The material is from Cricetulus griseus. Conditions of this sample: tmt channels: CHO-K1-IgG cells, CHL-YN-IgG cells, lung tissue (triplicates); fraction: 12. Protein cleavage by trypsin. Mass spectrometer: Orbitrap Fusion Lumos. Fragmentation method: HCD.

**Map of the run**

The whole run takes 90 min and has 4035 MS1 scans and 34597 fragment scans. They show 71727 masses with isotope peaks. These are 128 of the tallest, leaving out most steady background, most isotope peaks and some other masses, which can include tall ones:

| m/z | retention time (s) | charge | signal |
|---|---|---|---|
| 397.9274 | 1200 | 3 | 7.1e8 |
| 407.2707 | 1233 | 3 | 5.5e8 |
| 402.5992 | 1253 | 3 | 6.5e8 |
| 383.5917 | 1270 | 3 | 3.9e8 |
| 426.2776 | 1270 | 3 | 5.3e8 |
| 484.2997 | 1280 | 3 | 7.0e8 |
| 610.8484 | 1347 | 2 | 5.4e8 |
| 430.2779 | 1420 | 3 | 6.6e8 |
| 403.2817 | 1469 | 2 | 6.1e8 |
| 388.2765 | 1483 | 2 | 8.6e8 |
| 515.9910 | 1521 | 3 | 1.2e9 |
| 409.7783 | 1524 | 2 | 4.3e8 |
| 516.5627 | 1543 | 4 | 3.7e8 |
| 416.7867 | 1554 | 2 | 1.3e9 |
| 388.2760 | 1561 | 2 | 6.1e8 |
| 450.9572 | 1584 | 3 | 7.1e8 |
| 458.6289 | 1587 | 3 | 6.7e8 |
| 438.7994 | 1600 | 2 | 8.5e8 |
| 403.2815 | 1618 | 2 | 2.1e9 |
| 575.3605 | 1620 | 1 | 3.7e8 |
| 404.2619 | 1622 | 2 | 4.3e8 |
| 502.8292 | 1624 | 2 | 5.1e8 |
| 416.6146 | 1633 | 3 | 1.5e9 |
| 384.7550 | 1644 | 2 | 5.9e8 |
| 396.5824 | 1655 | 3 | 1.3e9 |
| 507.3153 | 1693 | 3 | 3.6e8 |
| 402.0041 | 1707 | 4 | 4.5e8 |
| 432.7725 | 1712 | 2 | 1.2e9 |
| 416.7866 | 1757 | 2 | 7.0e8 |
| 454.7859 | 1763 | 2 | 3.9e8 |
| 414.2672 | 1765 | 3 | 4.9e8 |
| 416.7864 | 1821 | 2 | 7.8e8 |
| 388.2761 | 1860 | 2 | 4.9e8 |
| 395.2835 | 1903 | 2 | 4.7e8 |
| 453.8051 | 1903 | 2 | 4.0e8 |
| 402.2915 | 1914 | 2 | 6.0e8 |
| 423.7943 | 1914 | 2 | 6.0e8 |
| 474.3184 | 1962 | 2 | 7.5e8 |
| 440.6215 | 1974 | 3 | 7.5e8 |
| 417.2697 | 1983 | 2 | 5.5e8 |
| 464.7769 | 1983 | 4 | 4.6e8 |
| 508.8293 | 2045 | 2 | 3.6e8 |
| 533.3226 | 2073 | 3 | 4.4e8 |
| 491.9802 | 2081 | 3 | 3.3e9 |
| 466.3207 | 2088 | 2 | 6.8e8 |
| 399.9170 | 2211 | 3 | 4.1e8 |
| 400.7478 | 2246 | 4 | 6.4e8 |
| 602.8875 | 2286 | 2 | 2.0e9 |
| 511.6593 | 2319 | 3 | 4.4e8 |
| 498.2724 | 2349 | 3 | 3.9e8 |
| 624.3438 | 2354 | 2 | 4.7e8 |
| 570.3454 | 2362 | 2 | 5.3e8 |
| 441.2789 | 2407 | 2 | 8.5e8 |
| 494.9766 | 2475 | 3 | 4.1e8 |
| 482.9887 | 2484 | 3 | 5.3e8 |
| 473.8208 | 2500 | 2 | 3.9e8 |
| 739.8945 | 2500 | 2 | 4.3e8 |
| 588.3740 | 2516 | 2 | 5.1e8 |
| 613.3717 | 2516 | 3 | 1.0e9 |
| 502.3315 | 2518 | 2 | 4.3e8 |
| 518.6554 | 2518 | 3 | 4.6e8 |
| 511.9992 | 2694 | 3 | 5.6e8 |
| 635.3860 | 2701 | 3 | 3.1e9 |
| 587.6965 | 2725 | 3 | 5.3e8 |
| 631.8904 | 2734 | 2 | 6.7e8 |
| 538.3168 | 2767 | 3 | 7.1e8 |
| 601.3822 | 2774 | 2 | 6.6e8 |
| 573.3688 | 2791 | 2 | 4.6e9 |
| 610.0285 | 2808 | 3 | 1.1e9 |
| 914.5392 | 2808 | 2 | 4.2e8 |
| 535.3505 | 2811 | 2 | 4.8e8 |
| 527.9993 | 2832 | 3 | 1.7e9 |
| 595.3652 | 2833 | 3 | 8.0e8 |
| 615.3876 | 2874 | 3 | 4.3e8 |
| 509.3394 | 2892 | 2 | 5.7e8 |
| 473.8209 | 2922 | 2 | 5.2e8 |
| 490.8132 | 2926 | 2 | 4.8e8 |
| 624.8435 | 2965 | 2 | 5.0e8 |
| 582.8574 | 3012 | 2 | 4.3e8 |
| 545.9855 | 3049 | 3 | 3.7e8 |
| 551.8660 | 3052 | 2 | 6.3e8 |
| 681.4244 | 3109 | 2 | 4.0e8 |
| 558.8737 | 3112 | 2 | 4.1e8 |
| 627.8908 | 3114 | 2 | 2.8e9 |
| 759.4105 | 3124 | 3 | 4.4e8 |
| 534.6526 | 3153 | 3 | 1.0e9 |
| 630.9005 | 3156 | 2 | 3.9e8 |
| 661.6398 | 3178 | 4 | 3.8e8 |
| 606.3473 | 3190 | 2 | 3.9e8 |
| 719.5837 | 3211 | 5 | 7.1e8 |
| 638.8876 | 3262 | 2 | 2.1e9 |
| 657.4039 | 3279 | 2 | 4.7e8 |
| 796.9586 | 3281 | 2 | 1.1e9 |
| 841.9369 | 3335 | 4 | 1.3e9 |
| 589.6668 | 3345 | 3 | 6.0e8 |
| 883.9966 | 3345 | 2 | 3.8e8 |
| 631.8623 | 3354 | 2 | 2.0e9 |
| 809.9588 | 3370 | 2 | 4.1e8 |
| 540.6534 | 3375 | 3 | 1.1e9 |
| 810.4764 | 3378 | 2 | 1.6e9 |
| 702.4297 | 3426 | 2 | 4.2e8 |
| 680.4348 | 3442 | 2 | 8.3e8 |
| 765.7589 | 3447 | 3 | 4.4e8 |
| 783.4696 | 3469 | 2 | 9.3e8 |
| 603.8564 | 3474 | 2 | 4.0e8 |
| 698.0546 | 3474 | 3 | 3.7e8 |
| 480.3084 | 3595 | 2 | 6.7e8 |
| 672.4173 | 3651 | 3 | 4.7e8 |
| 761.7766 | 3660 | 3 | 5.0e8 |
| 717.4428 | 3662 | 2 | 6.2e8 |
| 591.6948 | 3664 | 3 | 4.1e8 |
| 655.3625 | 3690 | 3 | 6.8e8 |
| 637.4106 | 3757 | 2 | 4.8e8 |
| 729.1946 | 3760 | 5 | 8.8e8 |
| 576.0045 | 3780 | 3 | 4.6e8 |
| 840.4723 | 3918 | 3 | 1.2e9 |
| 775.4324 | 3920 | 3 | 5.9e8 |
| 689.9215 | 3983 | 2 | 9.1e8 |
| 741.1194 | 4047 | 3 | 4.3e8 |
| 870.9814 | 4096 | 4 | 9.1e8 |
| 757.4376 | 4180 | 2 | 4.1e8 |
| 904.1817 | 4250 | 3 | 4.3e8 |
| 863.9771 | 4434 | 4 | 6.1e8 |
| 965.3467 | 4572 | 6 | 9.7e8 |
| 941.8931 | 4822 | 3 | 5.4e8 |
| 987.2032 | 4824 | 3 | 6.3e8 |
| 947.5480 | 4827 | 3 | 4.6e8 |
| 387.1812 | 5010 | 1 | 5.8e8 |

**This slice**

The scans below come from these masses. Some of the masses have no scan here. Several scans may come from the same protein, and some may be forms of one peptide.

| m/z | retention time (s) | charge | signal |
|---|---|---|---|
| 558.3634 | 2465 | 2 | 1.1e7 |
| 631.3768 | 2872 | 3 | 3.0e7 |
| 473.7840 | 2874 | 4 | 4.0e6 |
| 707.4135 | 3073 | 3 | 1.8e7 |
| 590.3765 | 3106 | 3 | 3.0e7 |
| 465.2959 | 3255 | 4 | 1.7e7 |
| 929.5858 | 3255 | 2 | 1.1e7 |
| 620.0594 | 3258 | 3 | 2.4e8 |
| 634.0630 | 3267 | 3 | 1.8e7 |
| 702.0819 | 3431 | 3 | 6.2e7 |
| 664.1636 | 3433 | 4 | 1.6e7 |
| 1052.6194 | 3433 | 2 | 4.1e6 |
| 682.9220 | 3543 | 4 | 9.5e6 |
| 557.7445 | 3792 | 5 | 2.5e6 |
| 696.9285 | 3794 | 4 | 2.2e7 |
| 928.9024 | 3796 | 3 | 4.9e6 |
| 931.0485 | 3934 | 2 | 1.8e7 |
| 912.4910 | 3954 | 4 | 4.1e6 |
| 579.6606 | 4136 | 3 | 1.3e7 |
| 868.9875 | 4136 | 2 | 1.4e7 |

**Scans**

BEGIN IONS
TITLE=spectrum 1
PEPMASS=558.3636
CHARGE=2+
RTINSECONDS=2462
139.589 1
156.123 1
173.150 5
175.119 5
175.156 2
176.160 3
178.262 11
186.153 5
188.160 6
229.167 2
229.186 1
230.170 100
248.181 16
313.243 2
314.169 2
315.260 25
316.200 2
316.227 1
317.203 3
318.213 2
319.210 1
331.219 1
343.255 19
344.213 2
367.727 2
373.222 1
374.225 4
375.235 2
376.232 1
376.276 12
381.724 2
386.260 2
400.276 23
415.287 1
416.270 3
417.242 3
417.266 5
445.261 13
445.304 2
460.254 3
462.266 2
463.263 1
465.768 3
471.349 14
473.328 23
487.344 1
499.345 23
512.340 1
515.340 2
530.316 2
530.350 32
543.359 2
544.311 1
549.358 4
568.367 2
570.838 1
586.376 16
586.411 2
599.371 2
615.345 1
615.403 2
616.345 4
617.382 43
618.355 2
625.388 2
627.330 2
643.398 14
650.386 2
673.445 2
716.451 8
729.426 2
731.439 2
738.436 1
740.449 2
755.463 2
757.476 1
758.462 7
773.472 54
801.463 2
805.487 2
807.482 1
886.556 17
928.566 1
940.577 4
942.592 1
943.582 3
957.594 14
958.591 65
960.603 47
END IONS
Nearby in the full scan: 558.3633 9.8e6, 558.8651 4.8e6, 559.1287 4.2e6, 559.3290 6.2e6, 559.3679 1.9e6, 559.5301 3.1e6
Leading candidate: (+229.16)-IGVSGPK(+229.16)
Probability correct: 99%
Annotation:
y(1)	376.276
y(2)	473.328
y(3)	530.350
y(4)	617.382
y(5)	716.451
y(6)	773.472
b(1)	343.255
b(2)	400.276
b(3)	499.345
b(4)	586.376
b(5)	643.398
b(6)	740.449
y(3)-H2O	512.340
y(4)-H2O	599.371
y(6)-H2O	755.463
b(4)-H2O	568.367
b(5)-H2O	625.388
a(1)	315.260
a(3)	471.349
a(5)	615.403
precursor-H2O++	549.358
tag ion	230.170

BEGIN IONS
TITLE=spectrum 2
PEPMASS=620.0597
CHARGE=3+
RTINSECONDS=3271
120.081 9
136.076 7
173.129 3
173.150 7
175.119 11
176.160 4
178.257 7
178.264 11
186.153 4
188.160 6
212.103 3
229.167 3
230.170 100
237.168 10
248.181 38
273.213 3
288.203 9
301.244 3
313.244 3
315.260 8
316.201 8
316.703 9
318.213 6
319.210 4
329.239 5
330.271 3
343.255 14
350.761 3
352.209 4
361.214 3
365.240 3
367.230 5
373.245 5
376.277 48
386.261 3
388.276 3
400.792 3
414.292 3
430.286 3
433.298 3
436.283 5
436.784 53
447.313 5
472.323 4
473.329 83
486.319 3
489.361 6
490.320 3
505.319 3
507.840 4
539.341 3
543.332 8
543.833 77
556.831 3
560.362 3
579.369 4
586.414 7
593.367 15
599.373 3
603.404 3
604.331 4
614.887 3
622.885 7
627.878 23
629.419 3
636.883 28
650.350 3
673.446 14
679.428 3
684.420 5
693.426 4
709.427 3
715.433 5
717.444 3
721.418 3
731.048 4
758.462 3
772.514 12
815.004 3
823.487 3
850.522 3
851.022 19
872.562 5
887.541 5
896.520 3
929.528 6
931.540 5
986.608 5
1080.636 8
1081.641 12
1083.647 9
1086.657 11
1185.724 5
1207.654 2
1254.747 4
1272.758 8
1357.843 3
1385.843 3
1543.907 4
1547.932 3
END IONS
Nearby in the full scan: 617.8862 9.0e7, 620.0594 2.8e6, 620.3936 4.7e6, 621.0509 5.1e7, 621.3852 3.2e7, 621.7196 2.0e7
Leading candidate: (+229.16)-IK(+229.16)GDVDVSLPK(+229.16)
Probability correct: 99%
Annotation:
y(1)	376.277
y(2)	473.329
y(2)++	237.168
y(3)	586.414
y(4)	673.446
y(5)	772.514
y(6)	887.541
y(7)	986.608
y(10)++	758.462
b(1)	343.255
b(2)++	350.761
b(4)	872.562
b(4)++	436.784
b(5)++	486.319
b(6)	1086.657
b(6)++	543.833
b(7)	1185.724
b(7)++	593.367
b(8)	1272.758
b(8)++	636.883
b(9)	1385.843
b(9)++	693.426
b(8)-H2O	1254.747
b(8)-H2O++	627.878
b(9)-H2O++	684.420
a(1)	315.260
a(9)	1357.843
tag ion	230.170

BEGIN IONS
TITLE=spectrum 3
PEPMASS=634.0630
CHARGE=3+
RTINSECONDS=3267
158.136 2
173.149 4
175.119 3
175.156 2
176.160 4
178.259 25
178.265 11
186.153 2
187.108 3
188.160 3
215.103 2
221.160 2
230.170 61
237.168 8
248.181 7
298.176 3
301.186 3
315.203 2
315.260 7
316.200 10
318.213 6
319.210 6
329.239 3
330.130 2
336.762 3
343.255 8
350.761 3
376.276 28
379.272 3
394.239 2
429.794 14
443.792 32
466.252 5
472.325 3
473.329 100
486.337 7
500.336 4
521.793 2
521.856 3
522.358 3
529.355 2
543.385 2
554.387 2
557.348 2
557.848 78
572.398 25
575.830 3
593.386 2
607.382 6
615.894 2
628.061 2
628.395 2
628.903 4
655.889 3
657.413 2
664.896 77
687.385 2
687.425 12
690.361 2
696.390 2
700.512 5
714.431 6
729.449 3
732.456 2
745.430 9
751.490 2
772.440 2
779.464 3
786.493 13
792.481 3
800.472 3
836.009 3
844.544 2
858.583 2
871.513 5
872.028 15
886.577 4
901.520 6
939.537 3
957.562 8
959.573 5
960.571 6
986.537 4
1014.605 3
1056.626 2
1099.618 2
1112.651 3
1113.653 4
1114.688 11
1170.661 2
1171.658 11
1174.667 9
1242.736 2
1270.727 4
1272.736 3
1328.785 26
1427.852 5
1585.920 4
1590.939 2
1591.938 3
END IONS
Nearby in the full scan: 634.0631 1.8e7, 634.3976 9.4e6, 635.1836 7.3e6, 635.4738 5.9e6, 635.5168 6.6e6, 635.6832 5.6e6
Leading candidate: (+229.16)-IK(+229.16)GEIDVDVPK(+229.16)
Probability correct: 99%
Annotation:
y(1)	376.276
y(2)	473.329
y(2)++	237.168
y(3)	572.398
y(4)	687.425
y(5)	786.493
y(6)	901.520
y(7)	1014.605
y(10)++	779.464
b(1)	343.255
b(2)	700.512
b(2)++	350.761
b(3)++	379.272
b(4)	886.577
b(4)++	443.792
b(5)++	500.336
b(6)	1114.688
b(6)++	557.848
b(7)++	607.382
b(8)	1328.785
b(8)++	664.896
b(9)	1427.852
b(9)++	714.431
y(3)-H2O	554.387
b(8)-H2O++	655.889
a(1)	315.260
a(4)	858.583
precursor-H2O+++	628.061
internal DV-CO	187.108
internal DV	215.103
internal DVD	330.130
internal K(+229.16)GEI	657.413
tag ion	230.170
precursor-H2O+++ iso1	628.395

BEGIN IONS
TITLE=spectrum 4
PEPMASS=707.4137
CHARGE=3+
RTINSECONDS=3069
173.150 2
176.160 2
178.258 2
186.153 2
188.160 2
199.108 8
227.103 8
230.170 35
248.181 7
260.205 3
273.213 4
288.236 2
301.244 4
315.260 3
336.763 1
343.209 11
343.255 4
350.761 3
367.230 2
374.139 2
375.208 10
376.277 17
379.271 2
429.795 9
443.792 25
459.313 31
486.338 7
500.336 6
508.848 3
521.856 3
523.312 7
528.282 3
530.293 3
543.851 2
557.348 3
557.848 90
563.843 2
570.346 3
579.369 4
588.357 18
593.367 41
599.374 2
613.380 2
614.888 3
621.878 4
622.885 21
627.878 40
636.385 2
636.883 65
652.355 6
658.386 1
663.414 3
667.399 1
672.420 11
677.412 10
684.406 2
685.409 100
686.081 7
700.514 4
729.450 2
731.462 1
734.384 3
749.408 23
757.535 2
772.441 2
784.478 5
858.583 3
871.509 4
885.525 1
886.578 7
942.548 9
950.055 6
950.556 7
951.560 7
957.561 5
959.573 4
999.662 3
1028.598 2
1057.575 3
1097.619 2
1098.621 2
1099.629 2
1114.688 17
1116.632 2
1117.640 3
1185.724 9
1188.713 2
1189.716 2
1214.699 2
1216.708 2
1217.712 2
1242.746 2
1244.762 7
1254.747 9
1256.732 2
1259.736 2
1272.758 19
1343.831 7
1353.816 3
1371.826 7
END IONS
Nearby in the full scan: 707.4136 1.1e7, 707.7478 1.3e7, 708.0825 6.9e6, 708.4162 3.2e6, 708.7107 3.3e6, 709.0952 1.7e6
Leading candidate: (+229.16)-LK(+229.16)GEIDASVPEM(+15.99)K(+229.16)
Probability correct: 99%
Annotation:
y(1)	376.277
y(2)	523.312
y(3)	652.355
y(4)	749.408
y(4)++	375.208
b(1)	343.255
b(2)	700.514
b(2)++	350.761
b(3)	757.535
b(3)++	379.271
b(4)	886.578
b(4)++	443.792
b(5)	999.662
b(5)++	500.336
b(6)	1114.688
b(6)++	557.848
b(7)	1185.724
b(7)++	593.367
b(8)	1272.758
b(8)++	636.883
b(9)	1371.826
y(2)-CH4SO	459.313
y(3)-CH4SO	588.357
y(4)-CH4SO	685.409
y(4)-CH4SO++	343.209
y(5)-CH4SO	784.478
y(6)-CH4SO	871.509
y(7)-CH4SO	942.548
y(8)-CH4SO	1057.575
b(8)-H2O	1254.747
b(8)-H2O++	627.878
b(9)-H2O	1353.816
b(9)-H2O++	677.412
a(1)	315.260
a(4)	858.583
a(8)	1244.762
a(9)	1343.831
precursor-CH4SO+++	686.081
internal PE-CO	199.108
internal PE	227.103
internal PEM(+15.99)	374.139
tag ion	230.170

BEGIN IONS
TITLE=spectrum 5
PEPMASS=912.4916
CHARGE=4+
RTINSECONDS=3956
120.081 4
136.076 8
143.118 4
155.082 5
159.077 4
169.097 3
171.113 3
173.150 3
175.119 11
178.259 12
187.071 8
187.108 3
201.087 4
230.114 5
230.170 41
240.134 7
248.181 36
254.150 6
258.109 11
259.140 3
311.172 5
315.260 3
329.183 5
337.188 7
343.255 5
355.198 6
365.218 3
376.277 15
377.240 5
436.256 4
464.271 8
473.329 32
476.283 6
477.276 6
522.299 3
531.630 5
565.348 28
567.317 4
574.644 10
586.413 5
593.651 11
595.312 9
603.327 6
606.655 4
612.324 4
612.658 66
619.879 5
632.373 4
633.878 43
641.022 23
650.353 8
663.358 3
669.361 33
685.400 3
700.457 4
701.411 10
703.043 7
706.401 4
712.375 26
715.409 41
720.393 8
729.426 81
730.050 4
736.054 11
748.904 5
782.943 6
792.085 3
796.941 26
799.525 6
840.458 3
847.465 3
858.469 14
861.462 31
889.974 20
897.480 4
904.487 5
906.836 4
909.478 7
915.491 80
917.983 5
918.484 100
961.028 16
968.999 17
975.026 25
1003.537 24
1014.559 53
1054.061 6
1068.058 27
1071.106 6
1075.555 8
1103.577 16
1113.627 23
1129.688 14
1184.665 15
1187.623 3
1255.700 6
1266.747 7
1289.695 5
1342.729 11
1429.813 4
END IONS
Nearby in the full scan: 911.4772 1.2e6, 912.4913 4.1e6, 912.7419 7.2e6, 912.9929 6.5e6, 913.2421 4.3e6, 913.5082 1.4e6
Leading candidate: none found

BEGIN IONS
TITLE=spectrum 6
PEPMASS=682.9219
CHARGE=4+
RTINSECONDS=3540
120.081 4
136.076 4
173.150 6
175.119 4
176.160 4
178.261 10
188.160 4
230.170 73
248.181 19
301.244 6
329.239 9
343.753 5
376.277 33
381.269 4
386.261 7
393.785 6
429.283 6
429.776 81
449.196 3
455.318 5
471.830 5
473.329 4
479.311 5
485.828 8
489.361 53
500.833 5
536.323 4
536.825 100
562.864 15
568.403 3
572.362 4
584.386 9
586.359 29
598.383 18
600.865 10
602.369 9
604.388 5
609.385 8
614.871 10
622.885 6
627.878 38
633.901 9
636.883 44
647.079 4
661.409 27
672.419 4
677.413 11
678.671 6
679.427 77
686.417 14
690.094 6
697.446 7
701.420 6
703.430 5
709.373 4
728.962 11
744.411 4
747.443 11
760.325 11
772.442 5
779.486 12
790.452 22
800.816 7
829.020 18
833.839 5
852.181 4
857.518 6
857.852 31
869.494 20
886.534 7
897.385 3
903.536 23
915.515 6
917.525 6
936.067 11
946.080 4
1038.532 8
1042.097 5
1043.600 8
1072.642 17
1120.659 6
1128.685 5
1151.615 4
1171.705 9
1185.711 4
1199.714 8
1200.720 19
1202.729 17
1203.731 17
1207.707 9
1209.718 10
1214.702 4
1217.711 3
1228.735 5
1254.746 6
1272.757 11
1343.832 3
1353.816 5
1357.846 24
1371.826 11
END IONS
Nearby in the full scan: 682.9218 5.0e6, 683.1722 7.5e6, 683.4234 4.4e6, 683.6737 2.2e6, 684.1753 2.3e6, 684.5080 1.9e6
Leading candidate: (+229.16)-VK(+229.16)GDVDVTVPK(+229.16)LEGDLK(+229.16)
Probability correct: 99%
Annotation:
y(1)	376.277
y(2)	489.361
y(3)	604.388
y(4)	661.409
y(5)	790.452
y(6)	903.536
y(8)	1357.846
y(8)++	679.427
y(9)++	728.962
y(10)++	779.486
y(11)++	829.020
y(12)++	886.534
y(13)++	936.067
y(16)++	1200.720
y(16)+++	800.816
y(16)++++	600.865
b(1)	329.239
b(2)++	343.753
b(4)++	429.776
b(5)++	479.311
b(6)	1072.642
b(6)++	536.825
b(7)	1171.705
b(7)++	586.359
b(8)	1272.757
b(8)++	636.883
b(9)	1371.826
b(9)++	686.417
b(11)+++	609.385
b(12)+++	647.079
b(13)+++	690.094
b(15)++	1120.659
b(15)+++	747.443
y(5)-H2O	772.442
b(8)-H2O	1254.746
b(8)-H2O++	627.878
b(9)-H2O	1353.816
b(9)-H2O++	677.413
a(1)	301.244
a(9)	1343.832
precursor-NH3++++	678.671
internal PK(+229.16)	455.318
internal PK(+229.16)L	568.403
internal PK(+229.16)LE	697.446
internal PK(+229.16)LEGD	869.494
tag ion	230.170

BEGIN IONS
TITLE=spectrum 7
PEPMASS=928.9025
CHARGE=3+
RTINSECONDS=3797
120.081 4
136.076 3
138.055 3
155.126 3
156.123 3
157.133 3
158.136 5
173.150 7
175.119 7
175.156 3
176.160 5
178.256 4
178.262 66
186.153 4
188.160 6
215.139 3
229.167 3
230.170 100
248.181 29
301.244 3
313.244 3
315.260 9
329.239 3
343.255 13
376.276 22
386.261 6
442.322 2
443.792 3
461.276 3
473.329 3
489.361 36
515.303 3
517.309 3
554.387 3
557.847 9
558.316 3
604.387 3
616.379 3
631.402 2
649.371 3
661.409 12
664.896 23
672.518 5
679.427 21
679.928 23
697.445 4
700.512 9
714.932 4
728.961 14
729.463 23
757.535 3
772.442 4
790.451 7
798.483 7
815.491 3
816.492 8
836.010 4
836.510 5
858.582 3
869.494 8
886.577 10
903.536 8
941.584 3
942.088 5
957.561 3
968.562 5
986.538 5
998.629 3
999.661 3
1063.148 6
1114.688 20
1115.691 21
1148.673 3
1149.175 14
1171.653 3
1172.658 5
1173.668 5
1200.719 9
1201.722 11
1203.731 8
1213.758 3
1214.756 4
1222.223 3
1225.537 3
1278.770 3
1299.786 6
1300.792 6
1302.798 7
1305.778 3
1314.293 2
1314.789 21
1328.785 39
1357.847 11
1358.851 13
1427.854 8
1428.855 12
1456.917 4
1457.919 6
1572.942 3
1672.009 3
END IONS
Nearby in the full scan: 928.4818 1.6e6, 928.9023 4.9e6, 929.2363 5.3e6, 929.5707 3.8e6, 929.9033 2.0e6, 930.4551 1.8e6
Compared with scan 3, the neutral mass is about 884.52 Da heavier. Shared peaks include that scan's b(4), b(4)++, b(6), b(6)++, b(8), b(8)++, b(9) and y(1). Moved by the same mass, divided by the ion's charge: scan 3's y(2) to 1357.847 (y(8) here), y(2)++ to 679.427 (y(8)++ here), y(3) to 1456.917 (y(9) here).
Leading candidate: (+229.16)-IK(+229.16)GEIDVDVPK(+229.16)LEGDLK(+229.16)
Probability correct: 99%
Annotation:
y(1)	376.276
y(2)	489.361
y(3)	604.387
y(4)	661.409
y(5)	790.451
y(6)	903.536
y(8)	1357.847
y(8)++	679.427
y(9)	1456.917
y(9)++	728.961
y(11)++	836.010
b(1)	343.255
b(2)	700.512
b(3)	757.535
b(4)	886.577
b(4)++	443.792
b(5)	999.661
b(6)	1114.688
b(6)++	557.847
b(7)	1213.758
b(8)	1328.785
b(8)++	664.896
b(9)	1427.854
b(11)++	941.584
b(15)++	1148.673
y(5)-H2O	772.442
a(1)	315.260
a(2)	672.518
a(4)	858.582
a(8)	1300.792
internal VPK(+229.16)	554.387
internal PK(+229.16)LE	697.445
internal PK(+229.16)LEGD	869.494
tag ion	230.170
y(8)++ iso1	679.928
y(9)++ iso1	729.463
y(11)++ iso1	836.510
b(11)++ iso1	942.088
b(6) iso1	1115.691
y(8) iso1	1358.851
b(9) iso1	1428.855
y(9) iso1	1457.919

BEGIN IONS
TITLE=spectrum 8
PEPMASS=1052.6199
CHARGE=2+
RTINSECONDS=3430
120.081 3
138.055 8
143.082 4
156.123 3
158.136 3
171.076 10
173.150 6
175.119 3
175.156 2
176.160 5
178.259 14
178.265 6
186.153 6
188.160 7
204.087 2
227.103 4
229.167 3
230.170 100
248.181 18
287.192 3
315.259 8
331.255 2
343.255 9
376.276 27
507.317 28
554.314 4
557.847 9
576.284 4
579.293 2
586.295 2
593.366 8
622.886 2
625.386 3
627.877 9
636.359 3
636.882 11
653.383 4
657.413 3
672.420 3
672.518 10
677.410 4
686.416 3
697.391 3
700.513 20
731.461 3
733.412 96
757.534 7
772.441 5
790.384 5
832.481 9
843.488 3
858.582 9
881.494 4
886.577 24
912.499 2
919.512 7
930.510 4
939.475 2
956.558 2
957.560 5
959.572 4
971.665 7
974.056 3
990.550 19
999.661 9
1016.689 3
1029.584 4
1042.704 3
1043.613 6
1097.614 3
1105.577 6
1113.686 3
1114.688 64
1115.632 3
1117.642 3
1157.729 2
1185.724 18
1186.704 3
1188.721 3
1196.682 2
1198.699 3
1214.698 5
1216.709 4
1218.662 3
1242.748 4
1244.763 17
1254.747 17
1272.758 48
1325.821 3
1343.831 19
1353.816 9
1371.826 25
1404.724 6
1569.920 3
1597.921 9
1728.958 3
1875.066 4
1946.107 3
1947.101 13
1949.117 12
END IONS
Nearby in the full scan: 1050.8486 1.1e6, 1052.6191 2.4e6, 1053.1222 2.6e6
Relative to scan 4, the neutral mass is about 15.99 Da lighter. Recurring here: that scan's b(6), b(6)++, b(7), b(7)++, b(8), b(8)++, b(9) and y(1). Moved by the same mass: scan 4's y(2) to 507.317, y(3) to 636.359, y(4) to 733.412.
Leading candidate: (+229.16)-LK(+229.16)GEIDASVPEMK(+229.16)
Probability correct: 99%
Annotation:
y(1)	376.276
y(2)	507.317
y(3)	636.359
y(4)	733.412
y(5)	832.481
y(6)	919.512
y(7)	990.550
y(8)	1105.577
y(9)	1218.662
y(11)	1404.724
y(12)++	881.494
b(1)	343.255
b(2)	700.513
b(3)	757.534
b(4)	886.577
b(5)	999.661
b(6)	1114.688
b(6)++	557.847
b(7)	1185.724
b(7)++	593.366
b(8)	1272.758
b(8)++	636.882
b(9)	1371.826
b(9)++	686.416
b(11)	1597.921
b(12)	1728.958
b(8)-H2O	1254.747
b(8)-H2O++	627.877
b(9)-H2O	1353.816
b(9)-H2O++	677.410
a(1)	315.259
a(2)	672.518
a(4)	858.582
a(5)	971.665
a(7)	1157.729
a(8)	1244.763
a(9)	1343.831
a(11)	1569.920
precursor-H2O++	1043.613
internal PE	227.103
internal K(+229.16)GEI	657.413
tag ion	230.170

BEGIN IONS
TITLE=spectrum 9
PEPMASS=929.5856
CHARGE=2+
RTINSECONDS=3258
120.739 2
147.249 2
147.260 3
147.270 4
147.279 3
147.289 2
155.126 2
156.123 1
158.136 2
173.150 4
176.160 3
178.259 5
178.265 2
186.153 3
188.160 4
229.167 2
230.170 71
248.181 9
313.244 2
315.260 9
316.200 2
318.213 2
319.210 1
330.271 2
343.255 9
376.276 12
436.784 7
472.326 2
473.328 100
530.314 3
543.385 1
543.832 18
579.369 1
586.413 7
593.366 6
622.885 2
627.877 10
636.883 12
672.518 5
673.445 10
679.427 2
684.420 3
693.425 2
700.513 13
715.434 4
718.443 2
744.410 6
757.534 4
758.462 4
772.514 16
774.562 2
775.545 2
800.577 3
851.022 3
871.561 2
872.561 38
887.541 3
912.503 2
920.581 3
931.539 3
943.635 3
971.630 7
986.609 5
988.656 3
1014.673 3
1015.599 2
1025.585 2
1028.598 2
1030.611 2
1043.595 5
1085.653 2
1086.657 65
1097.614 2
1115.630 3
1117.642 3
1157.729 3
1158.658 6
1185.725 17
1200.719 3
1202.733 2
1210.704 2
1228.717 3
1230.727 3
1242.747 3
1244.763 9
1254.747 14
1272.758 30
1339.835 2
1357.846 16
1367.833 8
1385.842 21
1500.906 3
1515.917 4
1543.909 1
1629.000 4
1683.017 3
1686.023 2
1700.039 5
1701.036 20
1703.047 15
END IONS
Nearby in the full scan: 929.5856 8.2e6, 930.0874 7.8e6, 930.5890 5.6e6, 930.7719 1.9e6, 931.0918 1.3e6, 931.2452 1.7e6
The same neutral mass as scan 2, at another charge and at about the same time. Shared peaks include scan 2's y(1), y(2), y(3), y(4), y(5), y(6), y(7) and y(10)++.
Leading candidate: (+229.16)-IK(+229.16)GDVDVSLPK(+229.16)
Probability correct: 99%
Annotation:
y(1)	376.276
y(2)	473.328
y(3)	586.413
y(4)	673.445
y(5)	772.514
y(6)	887.541
y(7)	986.609
y(9)	1158.658
y(10)	1515.917
y(10)++	758.462
b(1)	343.255
b(2)	700.513
b(3)	757.534
b(4)	872.561
b(5)	971.630
b(6)	1086.657
b(6)++	543.832
b(7)	1185.725
b(7)++	593.366
b(8)	1272.758
b(8)++	636.883
b(9)	1385.842
b(9)++	693.425
b(8)-H2O	1254.747
b(8)-H2O++	627.877
b(9)-H2O	1367.833
b(9)-H2O++	684.420
a(1)	315.260
a(2)	672.518
a(5)	943.635
a(7)	1157.729
a(8)	1244.763
a(9)	1357.846
precursor-H2O++	920.581
internal K(+229.16)GD	530.314
tag ion	230.170

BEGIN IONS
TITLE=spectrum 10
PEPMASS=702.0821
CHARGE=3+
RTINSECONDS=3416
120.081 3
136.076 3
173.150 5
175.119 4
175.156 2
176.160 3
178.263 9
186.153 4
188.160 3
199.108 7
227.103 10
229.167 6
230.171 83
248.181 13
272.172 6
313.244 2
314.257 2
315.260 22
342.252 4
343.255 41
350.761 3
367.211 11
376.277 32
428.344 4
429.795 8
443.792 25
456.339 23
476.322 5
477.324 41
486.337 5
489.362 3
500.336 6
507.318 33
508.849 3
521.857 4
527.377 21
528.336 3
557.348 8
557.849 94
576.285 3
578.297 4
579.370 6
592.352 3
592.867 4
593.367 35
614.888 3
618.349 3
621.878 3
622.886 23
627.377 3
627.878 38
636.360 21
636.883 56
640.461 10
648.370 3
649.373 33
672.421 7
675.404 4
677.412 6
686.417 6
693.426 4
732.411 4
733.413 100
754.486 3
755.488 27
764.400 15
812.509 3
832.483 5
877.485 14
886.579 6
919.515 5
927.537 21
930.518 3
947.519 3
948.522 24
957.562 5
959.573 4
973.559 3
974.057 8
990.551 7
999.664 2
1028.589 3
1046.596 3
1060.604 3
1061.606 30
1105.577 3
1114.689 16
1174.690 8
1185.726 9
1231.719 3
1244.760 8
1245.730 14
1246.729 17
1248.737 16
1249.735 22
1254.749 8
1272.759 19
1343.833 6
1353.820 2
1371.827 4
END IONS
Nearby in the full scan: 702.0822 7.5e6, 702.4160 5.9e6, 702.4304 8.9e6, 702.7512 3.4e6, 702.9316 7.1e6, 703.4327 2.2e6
Same neutral mass as scan 8, in a different charge state and at about the same time. Shared peaks include that scan's y(1), y(2), y(3), y(4), y(5), y(6), y(7) and y(8).
Leading candidate: (+229.16)-LK(+229.16)GEIDASVPEMK(+229.16)
Probability correct: 99%
Annotation:
y(1)	376.277
y(2)	507.318
y(3)	636.360
y(4)	733.413
y(4)++	367.211
y(5)	832.483
y(6)	919.515
y(7)	990.551
y(8)	1105.577
b(1)	343.255
b(2)++	350.761
b(4)	886.579
b(4)++	443.792
b(5)	999.664
b(5)++	500.336
b(6)	1114.689
b(6)++	557.849
b(7)	1185.726
b(7)++	593.367
b(8)	1272.759
b(8)++	636.883
b(9)	1371.827
b(9)++	686.417
y(3)-H2O	618.349
b(8)-H2O	1254.749
b(8)-H2O++	627.878
b(9)-H2O	1353.820
b(9)-H2O++	677.412
a(1)	315.260
a(8)	1244.760
a(9)	1343.833
internal PE-CO	199.108
internal PE	227.103
tag ion	230.171
Another precursor seems to contribute: (+229.16)-IIALDGDTK(+229.16), charge 2, m/z 702.43; its peaks: b(2) 456.339, y(2) 477.324, b(3) 527.377, y(3) 592.352, b(4) 640.461, y(4) 649.373, b(5) 755.488, y(5) 764.400, b(6) 812.509, y(6) 877.485, b(7) 927.537, y(7) 948.522, b(8) 1028.589, y(8) 1061.606

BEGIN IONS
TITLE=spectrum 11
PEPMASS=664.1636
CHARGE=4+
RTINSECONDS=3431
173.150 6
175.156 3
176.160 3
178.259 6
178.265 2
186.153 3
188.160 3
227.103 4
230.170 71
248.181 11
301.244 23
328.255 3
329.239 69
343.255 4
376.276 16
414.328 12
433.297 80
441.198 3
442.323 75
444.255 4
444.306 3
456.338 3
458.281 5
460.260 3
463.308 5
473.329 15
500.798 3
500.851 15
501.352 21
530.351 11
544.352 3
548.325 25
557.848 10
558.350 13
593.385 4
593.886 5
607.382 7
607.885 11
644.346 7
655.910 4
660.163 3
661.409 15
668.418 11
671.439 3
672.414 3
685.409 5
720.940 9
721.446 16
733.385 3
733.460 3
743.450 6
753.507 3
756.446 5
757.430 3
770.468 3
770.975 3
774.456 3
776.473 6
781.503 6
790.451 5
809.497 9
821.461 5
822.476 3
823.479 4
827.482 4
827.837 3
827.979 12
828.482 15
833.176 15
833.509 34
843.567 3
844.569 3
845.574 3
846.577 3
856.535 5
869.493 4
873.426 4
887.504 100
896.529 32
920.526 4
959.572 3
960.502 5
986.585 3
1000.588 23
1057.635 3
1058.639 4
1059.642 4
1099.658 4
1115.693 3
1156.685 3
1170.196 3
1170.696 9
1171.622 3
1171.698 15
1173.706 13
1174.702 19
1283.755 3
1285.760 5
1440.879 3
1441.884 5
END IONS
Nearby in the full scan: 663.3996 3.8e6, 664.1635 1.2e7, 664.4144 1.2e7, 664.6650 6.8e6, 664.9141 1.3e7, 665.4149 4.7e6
Leading candidate: (+229.16)-VEGEIK(+229.16)VPEVDIK(+229.16)GPK(+229.16)
Probability correct: 99%
Annotation:
y(1)	376.276
y(2)	473.329
y(3)	530.351
y(4)++	444.306
y(5)++	500.851
y(8)++	672.414
y(9)	1440.879
y(9)++	720.940
b(1)	329.239
b(2)	458.281
b(4)	644.346
b(5)	757.430
b(6)++	557.848
b(7)++	607.382
b(8)++	655.910
b(11)++	827.482
a(1)	301.244
tag ion	230.170
b(6)++ iso1	558.350
y(9)++ iso1	721.446

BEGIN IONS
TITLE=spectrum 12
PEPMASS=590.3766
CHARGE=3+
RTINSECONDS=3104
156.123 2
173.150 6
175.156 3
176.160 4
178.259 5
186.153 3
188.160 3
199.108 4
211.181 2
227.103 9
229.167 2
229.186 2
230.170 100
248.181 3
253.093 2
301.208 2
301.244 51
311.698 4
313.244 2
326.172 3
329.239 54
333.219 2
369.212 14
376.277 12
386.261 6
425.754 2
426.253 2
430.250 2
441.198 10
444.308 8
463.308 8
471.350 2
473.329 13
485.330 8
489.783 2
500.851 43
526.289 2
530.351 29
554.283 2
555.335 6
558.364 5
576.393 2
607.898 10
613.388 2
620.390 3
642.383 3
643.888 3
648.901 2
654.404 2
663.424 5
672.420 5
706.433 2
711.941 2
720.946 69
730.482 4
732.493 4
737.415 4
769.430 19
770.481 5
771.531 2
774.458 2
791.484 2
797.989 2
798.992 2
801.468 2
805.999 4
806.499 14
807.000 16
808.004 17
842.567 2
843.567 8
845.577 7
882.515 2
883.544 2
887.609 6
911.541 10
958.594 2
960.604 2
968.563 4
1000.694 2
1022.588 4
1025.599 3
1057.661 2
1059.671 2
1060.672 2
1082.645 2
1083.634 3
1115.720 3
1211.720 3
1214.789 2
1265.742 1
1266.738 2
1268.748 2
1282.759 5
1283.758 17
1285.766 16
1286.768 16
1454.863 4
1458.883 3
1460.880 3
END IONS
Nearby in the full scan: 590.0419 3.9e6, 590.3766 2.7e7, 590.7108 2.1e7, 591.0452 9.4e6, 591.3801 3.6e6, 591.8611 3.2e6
Compared with scan 11, the neutral mass is about 884.52 Da lighter. The peaks in common include scan 11's b(1), y(1), y(2), y(3), y(4)++, y(5)++, y(8)++ and y(9)++.
Leading candidate: (+229.16)-VPEVDIK(+229.16)GPK(+229.16)
Probability correct: 99%
Annotation:
y(1)	376.277
y(2)	473.329
y(3)	530.351
y(4)	887.609
y(4)++	444.308
y(5)	1000.694
y(5)++	500.851
y(6)	1115.720
y(6)++	558.364
y(7)	1214.789
y(7)++	607.898
y(8)++	672.420
y(9)++	720.946
b(1)	329.239
b(3)	555.335
b(4)	654.404
b(5)	769.430
b(6)	882.515
b(7)++	620.390
b(8)++	648.901
y(9)-H2O++	711.941
a(1)	301.244
internal PE-CO	199.108
internal PE	227.103
internal PEV	326.172
internal PEVD	441.198
internal IK(+229.16)	471.350
internal PEVDI	554.283
internal PEVDIK(+229.16)	911.541
tag ion	230.170
Another precursor seems to contribute: (+229.16)-GVVHDLQQSISK(+229.16), charge 3, m/z 590.35; its peaks: b(2) 386.261, y(2) 463.308, b(3) 485.330, y(3) 576.393, y(4) 663.424, b(5) 737.415, y(5) 791.484

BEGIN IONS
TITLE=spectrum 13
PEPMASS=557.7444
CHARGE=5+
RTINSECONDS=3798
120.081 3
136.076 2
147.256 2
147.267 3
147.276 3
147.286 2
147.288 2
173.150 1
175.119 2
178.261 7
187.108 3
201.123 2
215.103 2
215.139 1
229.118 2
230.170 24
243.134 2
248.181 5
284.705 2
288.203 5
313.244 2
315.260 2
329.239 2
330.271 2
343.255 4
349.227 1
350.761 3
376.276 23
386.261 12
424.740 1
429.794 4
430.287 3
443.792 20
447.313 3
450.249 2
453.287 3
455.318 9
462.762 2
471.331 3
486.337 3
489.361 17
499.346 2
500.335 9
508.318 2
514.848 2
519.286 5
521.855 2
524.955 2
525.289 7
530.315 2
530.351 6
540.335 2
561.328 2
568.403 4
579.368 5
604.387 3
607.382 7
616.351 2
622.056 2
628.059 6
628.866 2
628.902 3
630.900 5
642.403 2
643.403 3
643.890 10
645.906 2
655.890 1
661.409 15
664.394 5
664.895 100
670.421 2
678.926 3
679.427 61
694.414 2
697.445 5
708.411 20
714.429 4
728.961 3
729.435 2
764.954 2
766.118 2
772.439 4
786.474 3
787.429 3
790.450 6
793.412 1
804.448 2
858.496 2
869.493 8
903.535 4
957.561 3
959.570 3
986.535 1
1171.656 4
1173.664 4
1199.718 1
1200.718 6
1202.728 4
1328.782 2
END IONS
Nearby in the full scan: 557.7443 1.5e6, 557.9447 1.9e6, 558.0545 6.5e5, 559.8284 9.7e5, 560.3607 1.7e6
The same neutral mass as scan 7, in a different charge state and at about the same time. Shared peaks include that scan's y(1), y(2), y(3), y(4), y(5), y(6), y(8)++ and y(9)++.
Leading candidate: (+229.16)-IK(+229.16)GEIDVDVPK(+229.16)LEGDLK(+229.16)
Probability correct: 99%
Annotation:
y(1)	376.276
y(2)	489.361
y(3)	604.387
y(4)	661.409
y(5)	790.450
y(6)	903.535
y(7)++	630.900
y(8)++	679.427
y(8)+++	453.287
y(9)++	728.961
y(10)++	786.474
b(1)	343.255
b(2)++	350.761
b(4)++	443.792
b(5)++	500.335
b(7)++	607.382
b(8)	1328.782
b(8)++	664.895
b(9)++	714.429
b(11)+++	628.059
b(15)+++	766.118
y(4)-H2O	643.403
y(5)-H2O	772.439
y(8)-H2O++	670.421
b(8)-H2O++	655.890
a(1)	315.260
internal DV-CO	187.108
internal ID-CO	201.123
internal DV	215.103
internal EI-CO	215.139
internal ID	229.118
internal EI	243.134
internal PK(+229.16)	455.318
internal PK(+229.16)L	568.403
internal PK(+229.16)LE	697.445
internal PK(+229.16)LEGD	869.493
tag ion	230.170

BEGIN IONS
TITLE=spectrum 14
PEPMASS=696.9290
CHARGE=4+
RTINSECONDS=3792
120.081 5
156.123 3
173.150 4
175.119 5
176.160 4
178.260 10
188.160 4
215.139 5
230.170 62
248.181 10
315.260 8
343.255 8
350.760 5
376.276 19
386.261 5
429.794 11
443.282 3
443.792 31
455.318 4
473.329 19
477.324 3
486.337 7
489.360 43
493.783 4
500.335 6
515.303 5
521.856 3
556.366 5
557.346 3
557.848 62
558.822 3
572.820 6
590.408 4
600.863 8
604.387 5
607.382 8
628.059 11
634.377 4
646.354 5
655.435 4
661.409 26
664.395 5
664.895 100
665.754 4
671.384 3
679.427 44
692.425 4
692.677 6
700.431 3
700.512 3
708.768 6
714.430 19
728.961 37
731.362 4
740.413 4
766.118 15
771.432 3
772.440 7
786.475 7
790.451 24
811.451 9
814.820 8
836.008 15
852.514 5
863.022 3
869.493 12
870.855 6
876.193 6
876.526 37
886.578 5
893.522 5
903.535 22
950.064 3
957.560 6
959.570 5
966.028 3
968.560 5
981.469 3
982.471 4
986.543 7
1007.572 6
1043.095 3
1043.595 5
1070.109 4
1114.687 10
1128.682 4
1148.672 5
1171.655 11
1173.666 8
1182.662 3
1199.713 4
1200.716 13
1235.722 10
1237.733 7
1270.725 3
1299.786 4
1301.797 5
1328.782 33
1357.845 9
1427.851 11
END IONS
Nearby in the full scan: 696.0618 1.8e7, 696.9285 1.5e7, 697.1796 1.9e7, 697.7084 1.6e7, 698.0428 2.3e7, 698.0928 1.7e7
The same neutral mass as scan 7, in a different charge state and at about the same time. The peaks in common include that scan's y(3), y(4), y(5), y(6), y(8), y(8)++, y(9)++ and y(11)++.
Leading candidate: (+229.16)-IK(+229.16)GEIDVDVPK(+229.16)LEGDLK(+229.16)
Probability correct: 99%
Annotation:
y(1)	376.276
y(2)	489.360
y(3)	604.387
y(4)	661.409
y(5)	790.451
y(6)	903.535
y(8)	1357.845
y(8)++	679.427
y(9)++	728.961
y(10)++	786.475
y(11)++	836.008
y(12)++	893.522
y(13)++	950.064
y(15)++	1043.095
y(16)+++	814.820
b(1)	343.255
b(2)	700.512
b(2)++	350.760
b(4)	886.578
b(4)++	443.792
b(5)++	500.335
b(6)	1114.687
b(6)++	557.848
b(7)++	607.382
b(8)	1328.782
b(8)++	664.895
b(9)	1427.851
b(9)++	714.430
b(11)+++	628.059
b(12)+++	665.754
b(13)+++	708.768
b(15)++	1148.672
b(15)+++	766.118
y(5)-H2O	772.440
a(1)	315.260
precursor-H2O++++	692.425
precursor-NH3++++	692.677
internal PK(+229.16)	455.318
internal PK(+229.16)LEGD	869.493
tag ion	230.170
y(15)++ iso1	1043.595

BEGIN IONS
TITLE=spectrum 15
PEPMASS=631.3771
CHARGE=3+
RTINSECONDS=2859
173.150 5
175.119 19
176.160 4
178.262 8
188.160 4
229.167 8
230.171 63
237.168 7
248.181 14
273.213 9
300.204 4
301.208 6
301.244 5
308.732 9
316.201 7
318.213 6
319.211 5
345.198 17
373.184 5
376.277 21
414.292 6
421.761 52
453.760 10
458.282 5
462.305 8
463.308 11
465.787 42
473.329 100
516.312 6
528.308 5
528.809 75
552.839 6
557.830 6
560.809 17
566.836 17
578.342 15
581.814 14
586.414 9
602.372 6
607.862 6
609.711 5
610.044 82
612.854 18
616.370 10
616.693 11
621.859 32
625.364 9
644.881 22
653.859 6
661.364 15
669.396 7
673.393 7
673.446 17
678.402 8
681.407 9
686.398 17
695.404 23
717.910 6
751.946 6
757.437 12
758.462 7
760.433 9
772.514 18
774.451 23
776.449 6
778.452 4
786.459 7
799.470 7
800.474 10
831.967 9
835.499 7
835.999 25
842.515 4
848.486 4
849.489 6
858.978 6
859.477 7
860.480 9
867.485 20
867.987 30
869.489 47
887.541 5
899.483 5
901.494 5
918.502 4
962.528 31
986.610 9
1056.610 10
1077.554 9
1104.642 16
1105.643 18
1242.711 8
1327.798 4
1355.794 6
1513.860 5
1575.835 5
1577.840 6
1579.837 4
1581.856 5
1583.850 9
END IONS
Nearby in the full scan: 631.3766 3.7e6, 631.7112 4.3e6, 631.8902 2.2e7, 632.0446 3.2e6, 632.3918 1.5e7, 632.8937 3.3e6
Leading candidate: (+229.16)-M(+15.99)K(+229.16)GDVDVSLPK(+229.16)
Probability correct: 99%
Annotation:
y(1)	376.277
y(2)	473.329
y(2)++	237.168
y(3)	586.414
y(4)	673.446
y(5)	772.514
y(6)	887.541
y(7)	986.610
y(10)++	758.462
b(4)++	453.760
b(6)++	560.809
b(8)++	653.859
b(4)-CH4SO	842.515
b(6)-CH4SO	1056.610
b(8)-CH4SO	1242.711
b(9)-CH4SO	1355.794
precursor-CH4SO+++	610.044
tag ion	230.171
Another precursor seems to contribute: (+229.16)-DIK(+229.16)DTTVGTLSQR, charge 3, m/z 631.37; its peaks: y(1) 175.119, b(2) 458.282, y(6) 661.364, y(7) 760.433, y(9) 962.528, y(10) 1077.554

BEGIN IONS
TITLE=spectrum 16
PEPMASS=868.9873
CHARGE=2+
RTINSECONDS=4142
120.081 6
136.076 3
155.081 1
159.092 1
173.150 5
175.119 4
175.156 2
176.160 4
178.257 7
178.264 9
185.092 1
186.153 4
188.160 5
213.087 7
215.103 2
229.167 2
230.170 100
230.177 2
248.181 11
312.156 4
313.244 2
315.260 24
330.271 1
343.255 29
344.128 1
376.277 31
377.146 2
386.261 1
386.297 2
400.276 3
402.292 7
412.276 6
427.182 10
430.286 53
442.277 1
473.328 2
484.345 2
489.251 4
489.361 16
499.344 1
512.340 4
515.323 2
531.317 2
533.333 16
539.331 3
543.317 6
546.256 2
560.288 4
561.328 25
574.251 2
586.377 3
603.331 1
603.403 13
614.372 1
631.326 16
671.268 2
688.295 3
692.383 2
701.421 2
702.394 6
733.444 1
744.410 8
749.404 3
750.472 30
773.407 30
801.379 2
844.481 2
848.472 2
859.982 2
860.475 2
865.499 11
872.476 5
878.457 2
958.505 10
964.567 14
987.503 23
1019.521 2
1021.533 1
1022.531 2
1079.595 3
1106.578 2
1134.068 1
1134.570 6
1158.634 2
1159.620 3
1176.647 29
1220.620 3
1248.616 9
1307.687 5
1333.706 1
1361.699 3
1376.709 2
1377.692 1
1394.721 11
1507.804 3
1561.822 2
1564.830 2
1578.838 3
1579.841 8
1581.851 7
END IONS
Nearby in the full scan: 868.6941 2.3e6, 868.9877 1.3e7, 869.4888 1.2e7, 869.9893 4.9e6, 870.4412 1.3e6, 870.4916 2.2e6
Leading candidate: (+229.16)-ISMPDVDFNLK(+229.16)
Probability correct: 99%
Annotation:
y(1)	376.277
y(2)	489.361
y(3)	603.403
y(4)	750.472
y(5)	865.499
y(6)	964.567
y(7)	1079.595
y(8)	1176.647
y(9)	1307.687
y(10)	1394.721
b(1)	343.255
b(2)	430.286
b(3)	561.328
b(5)	773.407
b(6)	872.476
b(7)	987.503
b(8)	1134.570
b(9)	1248.616
b(10)	1361.699
y(3)-NH3	586.377
y(4)-NH3	733.444
y(5)-NH3	848.472
y(8)-H2O	1158.634
y(8)-NH3	1159.620
y(10)-H2O	1376.709
y(10)-NH3	1377.692
b(2)-H2O	412.276
b(3)-H2O	543.317
a(1)	315.260
a(2)	402.292
a(3)	533.333
a(6)	844.481
a(8)	1106.578
a(9)	1220.620
a(10)	1333.706
precursor-H2O++	859.982
precursor-NH3++	860.475
internal PD-CO	185.092
internal PD	213.087
internal DV	215.103
internal PDV	312.156
internal MPD	344.128
internal DFN	377.146
internal PDVD	427.182
internal PDVDF	574.251
internal PDVDFN	688.295
immonium F	120.081
tag ion	230.170

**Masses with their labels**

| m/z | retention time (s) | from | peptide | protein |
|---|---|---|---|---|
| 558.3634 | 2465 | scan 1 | (+229.16)-IGVSGPK(+229.16) | Ahnak |
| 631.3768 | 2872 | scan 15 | (+229.16)-M(+15.99)K(+229.16)GDVDVSLPK(+229.16) | Ahnak |
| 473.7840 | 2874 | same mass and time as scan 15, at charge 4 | (+229.16)-M(+15.99)K(+229.16)GDVDVSLPK(+229.16) | Ahnak |
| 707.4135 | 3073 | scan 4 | (+229.16)-LK(+229.16)GEIDASVPEM(+15.99)K(+229.16) | Ahnak |
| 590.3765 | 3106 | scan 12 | (+229.16)-VPEVDIK(+229.16)GPK(+229.16) | Ahnak |
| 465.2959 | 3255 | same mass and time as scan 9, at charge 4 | (+229.16)-IK(+229.16)GDVDVSLPK(+229.16) | Ahnak |
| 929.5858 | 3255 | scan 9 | (+229.16)-IK(+229.16)GDVDVSLPK(+229.16) | Ahnak |
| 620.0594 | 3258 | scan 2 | (+229.16)-IK(+229.16)GDVDVSLPK(+229.16) | Ahnak |
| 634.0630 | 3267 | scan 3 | (+229.16)-IK(+229.16)GEIDVDVPK(+229.16) | Ahnak |
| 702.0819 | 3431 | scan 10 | (+229.16)-LK(+229.16)GEIDASVPEMK(+229.16) | Ahnak |
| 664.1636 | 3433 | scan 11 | (+229.16)-VEGEIK(+229.16)VPEVDIK(+229.16)GPK(+229.16) | Ahnak |
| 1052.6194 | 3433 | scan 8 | (+229.16)-LK(+229.16)GEIDASVPEMK(+229.16) | Ahnak |
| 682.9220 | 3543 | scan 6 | (+229.16)-VK(+229.16)GDVDVTVPK(+229.16)LEGDLK(+229.16) | Ahnak |
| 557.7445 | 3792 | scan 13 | (+229.16)-IK(+229.16)GEIDVDVPK(+229.16)LEGDLK(+229.16) | Ahnak |
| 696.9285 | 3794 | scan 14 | (+229.16)-IK(+229.16)GEIDVDVPK(+229.16)LEGDLK(+229.16) | Ahnak |
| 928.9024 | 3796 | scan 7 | (+229.16)-IK(+229.16)GEIDVDVPK(+229.16)LEGDLK(+229.16) | Ahnak |
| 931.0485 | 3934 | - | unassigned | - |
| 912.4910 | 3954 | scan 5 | unassigned | - |
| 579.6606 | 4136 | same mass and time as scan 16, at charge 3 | (+229.16)-ISMPDVDFNLK(+229.16) | Ahnak |
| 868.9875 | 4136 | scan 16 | (+229.16)-ISMPDVDFNLK(+229.16) | Ahnak |

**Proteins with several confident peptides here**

- Scans 1, 2, 3, 4, 6, 7, 8, 9, 10, 11, 12, 13, 14, 15 and 16: 10 peptides of Neuroblast differentiation-associated protein AHNAK isoform X20 (Ahnak, A0A9J7GVT0). These scans cover residues 1808-1817, 1919-1931, 1993-2009, 2241-2251, 2329-2345, 2520-2530, 2594-2604, 2794-2800 and 2859-2874 of its 5551 residues.